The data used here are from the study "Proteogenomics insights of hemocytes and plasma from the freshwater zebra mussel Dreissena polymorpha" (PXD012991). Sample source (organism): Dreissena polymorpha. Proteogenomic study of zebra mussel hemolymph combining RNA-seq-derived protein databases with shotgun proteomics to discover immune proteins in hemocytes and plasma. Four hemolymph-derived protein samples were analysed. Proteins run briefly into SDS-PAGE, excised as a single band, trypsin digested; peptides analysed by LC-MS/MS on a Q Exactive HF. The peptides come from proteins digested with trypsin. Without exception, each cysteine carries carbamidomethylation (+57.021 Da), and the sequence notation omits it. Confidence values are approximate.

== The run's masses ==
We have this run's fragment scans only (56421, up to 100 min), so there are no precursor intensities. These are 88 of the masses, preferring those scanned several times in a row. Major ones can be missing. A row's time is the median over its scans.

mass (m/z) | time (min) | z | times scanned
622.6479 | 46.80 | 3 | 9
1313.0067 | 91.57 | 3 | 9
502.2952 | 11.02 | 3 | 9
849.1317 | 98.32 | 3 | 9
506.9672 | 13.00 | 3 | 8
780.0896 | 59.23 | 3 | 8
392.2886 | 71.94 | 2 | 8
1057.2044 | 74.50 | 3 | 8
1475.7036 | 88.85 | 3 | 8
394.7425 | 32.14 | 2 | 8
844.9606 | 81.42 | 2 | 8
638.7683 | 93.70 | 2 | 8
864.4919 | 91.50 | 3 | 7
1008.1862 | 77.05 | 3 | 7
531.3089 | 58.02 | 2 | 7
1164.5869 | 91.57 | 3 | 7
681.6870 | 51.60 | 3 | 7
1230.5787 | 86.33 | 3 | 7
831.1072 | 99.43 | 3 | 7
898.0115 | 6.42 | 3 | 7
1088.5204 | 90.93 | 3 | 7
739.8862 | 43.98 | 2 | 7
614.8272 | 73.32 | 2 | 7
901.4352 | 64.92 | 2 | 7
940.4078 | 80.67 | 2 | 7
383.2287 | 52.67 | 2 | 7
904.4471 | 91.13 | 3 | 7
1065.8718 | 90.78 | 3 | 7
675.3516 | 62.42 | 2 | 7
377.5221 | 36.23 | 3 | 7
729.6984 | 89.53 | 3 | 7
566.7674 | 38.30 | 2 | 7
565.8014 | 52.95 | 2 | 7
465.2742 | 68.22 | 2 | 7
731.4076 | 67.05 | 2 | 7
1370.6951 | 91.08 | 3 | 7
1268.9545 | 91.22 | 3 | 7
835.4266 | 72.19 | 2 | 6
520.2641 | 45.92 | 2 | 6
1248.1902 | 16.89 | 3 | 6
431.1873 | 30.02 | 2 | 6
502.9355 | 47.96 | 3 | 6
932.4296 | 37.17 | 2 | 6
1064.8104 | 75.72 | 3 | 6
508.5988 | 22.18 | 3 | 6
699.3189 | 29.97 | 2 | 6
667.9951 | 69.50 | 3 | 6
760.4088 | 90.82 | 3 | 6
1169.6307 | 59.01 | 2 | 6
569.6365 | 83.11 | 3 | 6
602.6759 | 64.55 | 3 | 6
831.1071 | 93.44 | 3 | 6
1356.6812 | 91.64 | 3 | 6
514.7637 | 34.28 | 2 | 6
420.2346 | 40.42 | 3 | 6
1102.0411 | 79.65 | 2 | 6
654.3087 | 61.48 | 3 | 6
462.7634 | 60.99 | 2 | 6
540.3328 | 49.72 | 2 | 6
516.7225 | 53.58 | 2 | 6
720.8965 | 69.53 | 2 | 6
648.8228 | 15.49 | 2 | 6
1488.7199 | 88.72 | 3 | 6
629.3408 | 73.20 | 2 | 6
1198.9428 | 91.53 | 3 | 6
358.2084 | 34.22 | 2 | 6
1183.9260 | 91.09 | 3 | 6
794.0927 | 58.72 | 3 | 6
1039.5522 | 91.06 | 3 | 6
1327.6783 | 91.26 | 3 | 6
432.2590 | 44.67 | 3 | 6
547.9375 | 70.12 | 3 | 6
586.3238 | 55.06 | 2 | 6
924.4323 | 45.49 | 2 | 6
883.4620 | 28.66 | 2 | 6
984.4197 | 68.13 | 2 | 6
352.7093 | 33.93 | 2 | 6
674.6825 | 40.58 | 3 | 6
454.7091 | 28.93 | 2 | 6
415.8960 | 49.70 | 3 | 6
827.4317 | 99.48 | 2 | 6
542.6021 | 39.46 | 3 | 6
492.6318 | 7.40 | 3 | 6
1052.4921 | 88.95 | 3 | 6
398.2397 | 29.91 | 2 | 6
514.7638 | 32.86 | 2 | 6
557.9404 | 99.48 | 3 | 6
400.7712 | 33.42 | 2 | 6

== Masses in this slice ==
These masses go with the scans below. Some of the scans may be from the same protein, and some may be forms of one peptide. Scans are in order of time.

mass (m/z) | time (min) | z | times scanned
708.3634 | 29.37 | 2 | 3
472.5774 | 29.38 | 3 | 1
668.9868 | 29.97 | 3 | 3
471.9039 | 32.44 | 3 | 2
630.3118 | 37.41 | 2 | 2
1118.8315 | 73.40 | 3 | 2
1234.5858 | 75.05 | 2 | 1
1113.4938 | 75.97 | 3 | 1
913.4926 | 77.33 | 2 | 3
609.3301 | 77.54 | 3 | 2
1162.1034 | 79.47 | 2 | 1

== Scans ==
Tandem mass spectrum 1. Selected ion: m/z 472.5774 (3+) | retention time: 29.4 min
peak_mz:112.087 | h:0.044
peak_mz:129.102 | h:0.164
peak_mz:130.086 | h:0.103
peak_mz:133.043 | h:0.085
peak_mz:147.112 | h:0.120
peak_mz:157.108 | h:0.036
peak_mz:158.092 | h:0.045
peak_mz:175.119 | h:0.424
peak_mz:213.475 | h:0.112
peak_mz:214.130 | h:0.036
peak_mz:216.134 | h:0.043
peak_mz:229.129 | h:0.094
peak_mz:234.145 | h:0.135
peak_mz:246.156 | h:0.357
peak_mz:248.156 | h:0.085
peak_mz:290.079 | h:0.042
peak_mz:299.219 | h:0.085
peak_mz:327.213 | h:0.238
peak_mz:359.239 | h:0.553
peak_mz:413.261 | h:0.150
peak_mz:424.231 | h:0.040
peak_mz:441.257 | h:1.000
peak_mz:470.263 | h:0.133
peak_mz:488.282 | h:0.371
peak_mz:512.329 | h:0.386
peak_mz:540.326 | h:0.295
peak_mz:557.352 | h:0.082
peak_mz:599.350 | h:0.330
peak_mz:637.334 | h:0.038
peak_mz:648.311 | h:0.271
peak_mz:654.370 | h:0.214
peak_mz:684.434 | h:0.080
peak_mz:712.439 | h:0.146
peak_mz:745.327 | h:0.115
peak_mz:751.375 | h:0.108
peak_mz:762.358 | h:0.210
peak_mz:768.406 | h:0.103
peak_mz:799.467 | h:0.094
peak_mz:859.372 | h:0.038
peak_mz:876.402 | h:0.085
Annotated peaks:
ion	m/z
imm R-NH3	112.087
imm C(cam)	133.043
y_1-H2O	157.108
y_1-NH3	158.092
y_1	175.119
b_2	214.130
y_2-NH3	229.129
y_2	246.156
CE internal	290.079
a_3	299.219
b_3	327.213
y_3	359.239
a_4	413.261
b_4-NH3	424.231
b_4	441.257
y_4	488.282
a_5	512.329
b_5	540.326
y_5	648.311
b_6	654.370
y_6-NH3	745.327
y_6	762.358
b_7	768.406
y_7-NH3	859.372
y_7	876.402
Peptide matches:
1. RGLNVNNCEIAR [confident]

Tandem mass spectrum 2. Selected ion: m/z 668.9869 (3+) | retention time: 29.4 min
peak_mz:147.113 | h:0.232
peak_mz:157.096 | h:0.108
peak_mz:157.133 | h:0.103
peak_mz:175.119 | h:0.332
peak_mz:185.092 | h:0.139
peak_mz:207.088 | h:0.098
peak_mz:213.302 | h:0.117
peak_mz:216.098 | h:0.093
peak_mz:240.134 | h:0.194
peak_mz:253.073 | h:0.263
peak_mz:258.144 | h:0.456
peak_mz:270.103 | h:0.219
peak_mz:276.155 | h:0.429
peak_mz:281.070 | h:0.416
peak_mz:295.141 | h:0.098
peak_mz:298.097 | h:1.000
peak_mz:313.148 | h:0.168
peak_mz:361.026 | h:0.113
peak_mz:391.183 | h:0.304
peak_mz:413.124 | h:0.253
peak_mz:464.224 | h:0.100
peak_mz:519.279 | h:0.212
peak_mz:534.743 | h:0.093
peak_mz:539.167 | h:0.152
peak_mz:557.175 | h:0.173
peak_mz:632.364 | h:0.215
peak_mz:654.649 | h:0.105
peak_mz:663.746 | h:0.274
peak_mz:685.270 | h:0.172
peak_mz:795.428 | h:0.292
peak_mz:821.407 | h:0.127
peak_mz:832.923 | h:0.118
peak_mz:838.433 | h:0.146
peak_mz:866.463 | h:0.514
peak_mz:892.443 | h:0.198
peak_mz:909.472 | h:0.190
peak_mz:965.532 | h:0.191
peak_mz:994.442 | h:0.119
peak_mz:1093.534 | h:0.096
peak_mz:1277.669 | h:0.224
Annotated peaks: nothing assigned
Peptide matches: no confident match

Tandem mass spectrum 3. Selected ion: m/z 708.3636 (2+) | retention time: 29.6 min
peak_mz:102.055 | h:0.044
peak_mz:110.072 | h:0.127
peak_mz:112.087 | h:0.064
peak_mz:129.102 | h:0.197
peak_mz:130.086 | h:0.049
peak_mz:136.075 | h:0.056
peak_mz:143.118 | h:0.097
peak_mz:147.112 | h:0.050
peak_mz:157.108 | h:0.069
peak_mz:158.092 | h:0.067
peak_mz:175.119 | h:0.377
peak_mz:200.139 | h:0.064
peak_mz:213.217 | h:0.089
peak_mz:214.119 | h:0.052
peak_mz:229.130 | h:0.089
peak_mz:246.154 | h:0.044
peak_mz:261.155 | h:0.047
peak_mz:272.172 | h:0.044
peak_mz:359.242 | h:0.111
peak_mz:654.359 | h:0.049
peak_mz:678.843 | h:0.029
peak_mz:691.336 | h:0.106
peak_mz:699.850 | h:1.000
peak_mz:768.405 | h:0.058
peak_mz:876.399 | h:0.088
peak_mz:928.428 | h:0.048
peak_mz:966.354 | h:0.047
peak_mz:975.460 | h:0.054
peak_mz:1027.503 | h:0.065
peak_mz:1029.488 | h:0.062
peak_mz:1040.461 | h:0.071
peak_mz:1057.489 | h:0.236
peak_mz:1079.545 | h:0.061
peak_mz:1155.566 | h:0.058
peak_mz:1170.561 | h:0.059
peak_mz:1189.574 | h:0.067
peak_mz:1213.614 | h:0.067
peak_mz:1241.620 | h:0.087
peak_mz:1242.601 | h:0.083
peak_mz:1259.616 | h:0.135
Same neutral mass as scan 1, at another charge and at about the same time. Shared peaks include scan 1's b_6, b_7, y_1, y_2, y_3 and y_7.
Annotated peaks:
ion	m/z
imm E	102.055
imm R-NH3	112.087
y_1-H2O	157.108
y_1-NH3	158.092
y_1	175.119
NV internal	214.119
y_2-NH3	229.130
y_2	246.154
y_3	359.242
b_6	654.359
prec-NH3^2	699.850
b_7	768.405
y_7	876.399
b_8	928.428
y_8	975.460
a_9	1029.488
b_9-NH3	1040.461
b_9	1057.489
b_10	1170.561
a_11	1213.614
b_11	1241.620
y_11-NH3	1242.601
y_11	1259.616
Peptide matches:
1. RGLNVNNCEIAR [confident]

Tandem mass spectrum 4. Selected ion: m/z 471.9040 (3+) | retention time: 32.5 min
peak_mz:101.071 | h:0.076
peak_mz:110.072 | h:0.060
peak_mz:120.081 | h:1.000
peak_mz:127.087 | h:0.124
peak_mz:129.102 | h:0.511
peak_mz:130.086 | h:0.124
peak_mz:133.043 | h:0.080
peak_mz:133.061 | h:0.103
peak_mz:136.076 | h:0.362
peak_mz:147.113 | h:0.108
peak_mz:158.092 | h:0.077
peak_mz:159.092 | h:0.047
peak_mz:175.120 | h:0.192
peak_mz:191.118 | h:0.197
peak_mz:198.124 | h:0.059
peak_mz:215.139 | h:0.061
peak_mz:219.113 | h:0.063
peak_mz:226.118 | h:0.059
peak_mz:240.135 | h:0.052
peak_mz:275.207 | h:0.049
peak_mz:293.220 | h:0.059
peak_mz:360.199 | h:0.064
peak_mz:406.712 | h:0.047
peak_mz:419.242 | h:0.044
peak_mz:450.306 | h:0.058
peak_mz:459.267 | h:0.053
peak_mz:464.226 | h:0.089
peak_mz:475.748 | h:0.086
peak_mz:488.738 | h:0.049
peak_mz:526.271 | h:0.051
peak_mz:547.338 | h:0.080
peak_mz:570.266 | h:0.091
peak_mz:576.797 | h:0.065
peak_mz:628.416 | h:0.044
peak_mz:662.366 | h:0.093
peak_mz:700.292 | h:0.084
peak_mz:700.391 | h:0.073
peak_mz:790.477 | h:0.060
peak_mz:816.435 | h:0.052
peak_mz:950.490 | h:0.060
Annotated peaks: nothing assigned
Peptide matches: unassigned

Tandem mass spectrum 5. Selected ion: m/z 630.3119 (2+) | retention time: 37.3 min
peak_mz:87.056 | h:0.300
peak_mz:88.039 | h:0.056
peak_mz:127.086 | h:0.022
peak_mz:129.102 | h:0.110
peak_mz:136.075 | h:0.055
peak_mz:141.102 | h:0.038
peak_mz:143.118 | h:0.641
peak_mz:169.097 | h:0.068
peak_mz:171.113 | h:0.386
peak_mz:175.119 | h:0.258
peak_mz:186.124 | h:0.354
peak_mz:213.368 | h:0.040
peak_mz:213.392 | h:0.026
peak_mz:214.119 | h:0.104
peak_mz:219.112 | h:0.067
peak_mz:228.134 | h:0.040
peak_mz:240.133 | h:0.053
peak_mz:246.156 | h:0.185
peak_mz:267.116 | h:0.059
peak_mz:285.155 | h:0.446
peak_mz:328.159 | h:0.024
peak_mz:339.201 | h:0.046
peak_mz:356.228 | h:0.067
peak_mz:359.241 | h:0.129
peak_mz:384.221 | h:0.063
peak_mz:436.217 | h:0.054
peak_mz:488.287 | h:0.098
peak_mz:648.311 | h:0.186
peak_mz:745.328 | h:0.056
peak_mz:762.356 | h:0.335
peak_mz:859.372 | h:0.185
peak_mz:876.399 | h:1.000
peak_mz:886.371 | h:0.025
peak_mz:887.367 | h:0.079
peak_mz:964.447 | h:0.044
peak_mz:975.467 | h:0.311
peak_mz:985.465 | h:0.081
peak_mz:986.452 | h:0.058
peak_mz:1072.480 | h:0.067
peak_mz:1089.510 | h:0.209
Against scan 1, the neutral mass is about 156.10 Da lighter. The peaks in common include that scan's y_1, y_2, y_3, y_4, y_5, y_6 and y_7. Moved by the same mass: that scan's b_3 to 171.113 (b_2 here), b_4 to 285.155 (b_3 here), b_5 to 384.221 (b_4 here).
Annotated peaks:
ion	m/z
imm N	87.056
a_2	143.118
b_2	171.113
y_1	175.119
NV-CO internal	186.124
NV internal	214.119
LN internal	228.134
y_2	246.156
b_3	285.155
NVN internal	328.159
a_4	356.228
y_3	359.241
b_4	384.221
y_4	488.287
y_5	648.311
y_6-NH3	745.328
y_6	762.356
y_7-NH3	859.372
y_7	876.399
y_8	975.467
y_9-NH3	1072.480
y_9	1089.510
Peptide matches:
1. GLNVNNCEIAR [confident]

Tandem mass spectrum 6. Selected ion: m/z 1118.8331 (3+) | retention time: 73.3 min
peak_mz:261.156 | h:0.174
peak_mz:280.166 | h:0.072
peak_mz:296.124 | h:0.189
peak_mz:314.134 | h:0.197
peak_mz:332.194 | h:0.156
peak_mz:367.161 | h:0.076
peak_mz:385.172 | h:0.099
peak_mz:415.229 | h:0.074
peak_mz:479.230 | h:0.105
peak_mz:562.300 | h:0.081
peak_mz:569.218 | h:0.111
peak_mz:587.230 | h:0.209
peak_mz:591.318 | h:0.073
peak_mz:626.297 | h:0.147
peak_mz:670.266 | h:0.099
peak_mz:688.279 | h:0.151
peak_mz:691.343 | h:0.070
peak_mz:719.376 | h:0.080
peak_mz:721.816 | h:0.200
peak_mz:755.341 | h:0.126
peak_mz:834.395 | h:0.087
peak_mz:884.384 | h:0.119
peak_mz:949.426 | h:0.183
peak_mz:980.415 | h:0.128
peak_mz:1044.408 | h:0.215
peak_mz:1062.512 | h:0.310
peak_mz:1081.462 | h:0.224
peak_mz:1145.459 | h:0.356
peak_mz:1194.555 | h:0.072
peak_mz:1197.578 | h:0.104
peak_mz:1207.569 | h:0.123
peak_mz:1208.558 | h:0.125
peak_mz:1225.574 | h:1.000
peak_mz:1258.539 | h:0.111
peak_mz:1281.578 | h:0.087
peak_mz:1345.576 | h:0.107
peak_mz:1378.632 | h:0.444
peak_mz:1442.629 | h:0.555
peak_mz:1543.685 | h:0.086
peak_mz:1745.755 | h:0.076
Annotated peaks:
ion	m/z
y_3	261.156
b_3-NH3	314.134
y_4	332.194
PDTA internal	385.172
y_5-CH4SO	415.229
y_5	479.230
y_6-CH4SO	562.300
PDTASD internal	587.230
b_5	591.318
y_6	626.297
y_7-CH4SO	691.343
b_6	719.376
y_13^2	721.816
y_7	755.341
b_7	834.395
y_8	884.384
b_8	949.426
y_9-CH4SO	980.415
y_9	1044.408
b_9	1062.512
y_10-CH4SO	1081.462
y_10	1145.459
a_10	1197.578
b_10-H2O	1207.569
b_10-NH3	1208.558
b_10	1225.574
y_11	1258.539
y_12-CH4SO	1281.578
y_12	1345.576
y_13-CH4SO	1378.632
y_13	1442.629
y_14	1543.685
y_16	1745.755
Peptide matches:
1. KSDLFQDDLYPDTASDTPSLTCEEFM[+15.9949]AGGK [fairly confident]

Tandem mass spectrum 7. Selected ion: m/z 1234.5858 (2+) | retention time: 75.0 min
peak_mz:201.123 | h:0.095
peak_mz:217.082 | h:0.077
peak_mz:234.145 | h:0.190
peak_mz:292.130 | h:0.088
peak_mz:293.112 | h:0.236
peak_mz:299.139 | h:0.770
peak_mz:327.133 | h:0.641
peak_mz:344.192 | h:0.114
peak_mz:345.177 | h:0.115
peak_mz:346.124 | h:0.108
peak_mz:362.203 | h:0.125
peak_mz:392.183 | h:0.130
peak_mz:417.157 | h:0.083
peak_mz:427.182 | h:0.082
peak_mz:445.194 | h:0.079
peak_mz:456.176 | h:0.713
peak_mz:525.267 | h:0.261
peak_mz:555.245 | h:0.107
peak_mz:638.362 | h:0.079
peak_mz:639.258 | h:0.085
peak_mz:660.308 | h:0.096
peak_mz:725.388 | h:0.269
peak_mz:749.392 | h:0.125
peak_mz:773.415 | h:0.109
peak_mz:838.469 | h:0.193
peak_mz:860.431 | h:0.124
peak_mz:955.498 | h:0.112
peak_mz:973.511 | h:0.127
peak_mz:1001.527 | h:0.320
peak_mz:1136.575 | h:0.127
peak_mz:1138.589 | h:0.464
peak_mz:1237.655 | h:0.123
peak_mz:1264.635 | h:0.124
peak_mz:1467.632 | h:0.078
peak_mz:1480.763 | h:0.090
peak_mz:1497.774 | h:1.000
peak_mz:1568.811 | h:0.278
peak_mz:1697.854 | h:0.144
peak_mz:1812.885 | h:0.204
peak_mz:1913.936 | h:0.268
Annotated peaks:
ion	m/z
VT internal	201.123
TD internal	217.082
y_2	234.145
YQ internal	292.130
YE internal	293.112
a_2	299.139
b_2	327.133
y_3-H2O	344.192
y_3-NH3	345.177
TDE internal	346.124
y_3	362.203
YEV internal	392.183
EVTD internal	445.194
b_3	456.176
y_4	525.267
b_4	555.245
y_6	725.388
y_12^2	749.392
y_7	838.469
y_8	1001.527
y_9	1138.589
y_10	1237.655
b_12	1467.632
y_12-NH3	1480.763
y_12	1497.774
y_13	1568.811
y_14	1697.854
y_15	1812.885
y_16	1913.936
Peptide matches:
1. YYEVTDEAPYVHYLSLYQSK [confident]

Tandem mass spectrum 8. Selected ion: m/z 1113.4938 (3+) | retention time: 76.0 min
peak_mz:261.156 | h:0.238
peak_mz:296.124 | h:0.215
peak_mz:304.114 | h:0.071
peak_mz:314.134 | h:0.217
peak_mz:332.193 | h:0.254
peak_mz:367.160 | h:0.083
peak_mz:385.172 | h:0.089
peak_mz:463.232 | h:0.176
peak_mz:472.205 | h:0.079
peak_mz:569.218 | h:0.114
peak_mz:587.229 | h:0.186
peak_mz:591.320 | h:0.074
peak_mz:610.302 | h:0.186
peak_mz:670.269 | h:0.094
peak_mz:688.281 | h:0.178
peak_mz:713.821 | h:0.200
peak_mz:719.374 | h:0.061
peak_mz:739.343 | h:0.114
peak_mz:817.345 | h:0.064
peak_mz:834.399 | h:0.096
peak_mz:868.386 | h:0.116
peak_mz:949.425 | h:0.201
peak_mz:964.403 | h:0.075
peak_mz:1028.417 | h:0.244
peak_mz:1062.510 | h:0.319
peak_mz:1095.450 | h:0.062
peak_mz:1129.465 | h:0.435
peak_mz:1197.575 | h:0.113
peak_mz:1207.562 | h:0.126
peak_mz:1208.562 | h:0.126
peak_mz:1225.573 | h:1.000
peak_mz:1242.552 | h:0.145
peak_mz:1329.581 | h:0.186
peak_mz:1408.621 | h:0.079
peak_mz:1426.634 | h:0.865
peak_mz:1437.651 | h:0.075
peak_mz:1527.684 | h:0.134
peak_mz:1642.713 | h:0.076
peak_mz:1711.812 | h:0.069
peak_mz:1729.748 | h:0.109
Relative to scan 6, the neutral mass is about 16.02 Da lighter. Shared peaks include that scan's b_6, b_7, b_8, b_9, b_10, y_3 and y_4. Shifted by that mass, divided by the ion's charge: scan 6's y_8 to 868.386, y_10 to 1129.465, y_12 to 1329.581, y_13 to 1426.634, y_13^2 to 713.821.
Annotated peaks:
ion	m/z
y_3	261.156
SDT internal	304.114
b_3-NH3	314.134
y_4	332.193
PDTA internal	385.172
y_5	463.232
QDDL internal	472.205
PDTASD internal	587.229
y_6	610.302
y_13^2	713.821
b_6	719.374
y_7	739.343
b_7	834.399
y_8	868.386
b_8	949.425
y_9	1028.417
b_9	1062.510
y_10	1129.465
a_10	1197.575
b_10-H2O	1207.562
b_10-H2O isotope	1208.562
b_10	1225.573
y_11	1242.552
y_12	1329.581
y_13-H2O	1408.621
y_13	1426.634
b_12	1437.651
y_14	1527.684
y_15	1642.713
y_16	1729.748
Peptide matches:
1. KSDLFQDDLYPDTASDTPSLTCEEFMAGGK [confident]

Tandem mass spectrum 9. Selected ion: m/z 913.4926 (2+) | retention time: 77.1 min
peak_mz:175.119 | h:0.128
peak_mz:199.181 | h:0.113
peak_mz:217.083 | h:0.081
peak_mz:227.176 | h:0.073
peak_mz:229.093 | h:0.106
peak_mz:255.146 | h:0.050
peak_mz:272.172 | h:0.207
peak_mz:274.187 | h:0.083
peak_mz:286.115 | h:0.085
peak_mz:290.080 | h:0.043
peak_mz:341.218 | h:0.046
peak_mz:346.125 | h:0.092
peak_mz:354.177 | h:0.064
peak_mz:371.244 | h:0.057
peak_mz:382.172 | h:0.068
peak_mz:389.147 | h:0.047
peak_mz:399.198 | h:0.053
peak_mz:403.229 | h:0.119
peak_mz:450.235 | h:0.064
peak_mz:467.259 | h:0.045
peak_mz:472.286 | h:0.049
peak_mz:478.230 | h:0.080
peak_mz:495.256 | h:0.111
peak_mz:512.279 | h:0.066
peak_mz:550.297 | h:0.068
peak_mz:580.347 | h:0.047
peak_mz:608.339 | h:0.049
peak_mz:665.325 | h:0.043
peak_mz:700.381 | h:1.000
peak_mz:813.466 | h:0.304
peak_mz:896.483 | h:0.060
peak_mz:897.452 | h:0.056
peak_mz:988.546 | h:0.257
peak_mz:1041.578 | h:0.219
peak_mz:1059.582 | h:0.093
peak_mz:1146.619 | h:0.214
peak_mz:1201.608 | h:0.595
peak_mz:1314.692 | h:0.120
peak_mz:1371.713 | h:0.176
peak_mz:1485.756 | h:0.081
Annotated peaks:
ion	m/z
y_1	175.119
a_2	199.181
b_2	227.176
NN internal	229.093
y_2-NH3	255.146
y_2	272.172
NNG internal	286.115
CE internal	290.080
b_3	341.218
y_3	371.244
CEV internal	389.147
LNNG internal	399.198
y_4	472.286
b_5-NH3	495.256
b_5	512.279
b_6-NH3	608.339
y_6	700.381
y_7	813.466
y_9	1041.578
y_10	1201.608
y_11	1314.692
y_12	1371.713
y_13	1485.756
Peptide matches:
1. LLNNGLCEVIPMTVPR [fairly confident]

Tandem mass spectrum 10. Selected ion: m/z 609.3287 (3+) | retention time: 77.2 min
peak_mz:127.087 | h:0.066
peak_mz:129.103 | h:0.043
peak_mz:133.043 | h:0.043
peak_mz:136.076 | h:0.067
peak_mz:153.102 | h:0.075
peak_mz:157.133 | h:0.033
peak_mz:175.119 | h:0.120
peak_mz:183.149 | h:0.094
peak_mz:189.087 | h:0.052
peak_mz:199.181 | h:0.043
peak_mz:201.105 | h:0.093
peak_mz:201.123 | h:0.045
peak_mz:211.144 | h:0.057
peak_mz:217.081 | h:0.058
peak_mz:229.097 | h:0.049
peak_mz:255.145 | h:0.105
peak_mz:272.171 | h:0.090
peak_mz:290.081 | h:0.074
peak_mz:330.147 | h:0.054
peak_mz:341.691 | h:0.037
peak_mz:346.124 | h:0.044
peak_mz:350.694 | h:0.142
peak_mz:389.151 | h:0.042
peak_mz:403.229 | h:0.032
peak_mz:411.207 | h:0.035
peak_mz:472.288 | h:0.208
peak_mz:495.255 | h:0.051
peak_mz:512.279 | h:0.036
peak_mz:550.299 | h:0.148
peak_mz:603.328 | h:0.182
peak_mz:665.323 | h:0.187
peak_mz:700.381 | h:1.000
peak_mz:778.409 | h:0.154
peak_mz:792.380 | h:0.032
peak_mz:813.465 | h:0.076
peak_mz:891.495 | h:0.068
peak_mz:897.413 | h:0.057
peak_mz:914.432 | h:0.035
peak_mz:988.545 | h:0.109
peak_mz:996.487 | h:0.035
The same neutral mass as scan 9, in a different charge state and at about the same time. Shared peaks include that scan's b_5, y_1, y_2, y_4, y_6 and y_7.
Annotated peaks:
ion	m/z
imm C(cam)	133.043
y_1	175.119
IP-CO internal	183.149
a_2	199.181
TV internal	201.123
IP internal	211.144
y_2-NH3	255.145
y_2	272.171
CE internal	290.081
PMT internal	330.147
y_6-H2O^2	341.691
y_6^2	350.694
CEV internal	389.151
y_4	472.288
b_5-NH3	495.255
b_5	512.279
y_5	603.328
y_6	700.381
y_7	813.465
b_8-NH3	897.413
b_8	914.432
b_9-NH3	996.487
Peptide matches:
1. LLNNGLCEVIPMTVPR [confident]

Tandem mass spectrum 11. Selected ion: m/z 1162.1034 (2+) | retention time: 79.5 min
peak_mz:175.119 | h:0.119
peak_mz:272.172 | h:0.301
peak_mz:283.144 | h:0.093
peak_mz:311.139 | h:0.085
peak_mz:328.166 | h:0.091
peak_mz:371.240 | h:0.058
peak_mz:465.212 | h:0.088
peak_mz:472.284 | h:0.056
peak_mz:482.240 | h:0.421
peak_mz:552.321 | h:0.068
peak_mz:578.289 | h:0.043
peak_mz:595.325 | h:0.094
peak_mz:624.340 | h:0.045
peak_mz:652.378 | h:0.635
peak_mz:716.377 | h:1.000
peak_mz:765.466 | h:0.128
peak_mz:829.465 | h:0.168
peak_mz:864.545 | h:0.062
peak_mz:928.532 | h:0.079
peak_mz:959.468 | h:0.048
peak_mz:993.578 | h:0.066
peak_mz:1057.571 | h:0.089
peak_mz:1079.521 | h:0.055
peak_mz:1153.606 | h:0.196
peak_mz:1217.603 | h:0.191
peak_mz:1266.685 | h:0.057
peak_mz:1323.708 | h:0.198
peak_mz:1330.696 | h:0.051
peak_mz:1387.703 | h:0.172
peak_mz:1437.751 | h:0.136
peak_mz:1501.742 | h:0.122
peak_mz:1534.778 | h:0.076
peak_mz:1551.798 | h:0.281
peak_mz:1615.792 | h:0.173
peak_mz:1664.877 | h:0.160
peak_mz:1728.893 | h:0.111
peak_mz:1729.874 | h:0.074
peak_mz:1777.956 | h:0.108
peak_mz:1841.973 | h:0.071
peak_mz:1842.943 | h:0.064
Compared with scan 9, this peptide measures about 497.22 Da heavier. The peaks in common include scan 9's y_1, y_2, y_3 and y_4.
Annotated peaks:
ion	m/z
y_1	175.119
y_2	272.172
a_2	283.144
b_2	311.139
y_3	371.240
b_3-NH3	465.212
y_4	472.284
b_3	482.240
b_4	595.325
y_6-CH4SO	652.378
y_6	716.377
y_7-CH4SO	765.466
y_7	829.465
y_8	928.532
y_9-CH4SO	993.578
y_9	1057.571
y_10-CH4SO	1153.606
y_10	1217.603
y_11-CH4SO	1266.685
y_12-CH4SO	1323.708
y_11	1330.696
y_12	1387.703
y_13-CH4SO	1437.751
y_13	1501.742
y_14-CH4SO	1551.798
y_14	1615.792
y_15-CH4SO	1664.877
y_15	1728.893
y_16-CH4SO	1777.956
y_16	1841.973
Peptide matches:
1. FYK[+43.0058]LLNNGLCEVIPM[+15.9949]TVPR [fairly confident]

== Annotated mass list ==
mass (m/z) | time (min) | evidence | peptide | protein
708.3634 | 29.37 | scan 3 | RGLNVNNCEIAR | Coronin (A0A9D4EDQ1)
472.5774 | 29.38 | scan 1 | RGLNVNNCEIAR | Coronin (A0A9D4EDQ1)
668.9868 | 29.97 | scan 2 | unassigned | -
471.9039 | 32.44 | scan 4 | unassigned | -
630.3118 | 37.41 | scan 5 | GLNVNNCEIAR | Coronin (A0A9D4EDQ1)
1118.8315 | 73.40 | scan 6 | KSDLFQDDLYPDTASDTPSLTCEEFM[+15.9949]AGGK | Coronin (A0A9D4EDQ1)
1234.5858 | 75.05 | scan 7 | YYEVTDEAPYVHYLSLYQSK | Coronin (A0A9D4EDQ1)
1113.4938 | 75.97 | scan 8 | KSDLFQDDLYPDTASDTPSLTCEEFMAGGK | Coronin (A0A9D4EDQ1)
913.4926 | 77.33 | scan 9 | LLNNGLCEVIPMTVPR | Coronin (A0A9D4EDQ1)
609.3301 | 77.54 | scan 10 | LLNNGLCEVIPMTVPR | Coronin (A0A9D4EDQ1)
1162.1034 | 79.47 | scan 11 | FYK[+43.0058]LLNNGLCEVIPM[+15.9949]TVPR | Coronin (A0A9D4EDQ1)

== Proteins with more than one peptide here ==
- Scans 1, 3, 5, 6, 7, 8, 9, 10 and 11: 6 peptides of Coronin (DPMN_178952, A0A9D4EDQ1). These scans cover residues 291-310 and 322-382 of its 561 residues.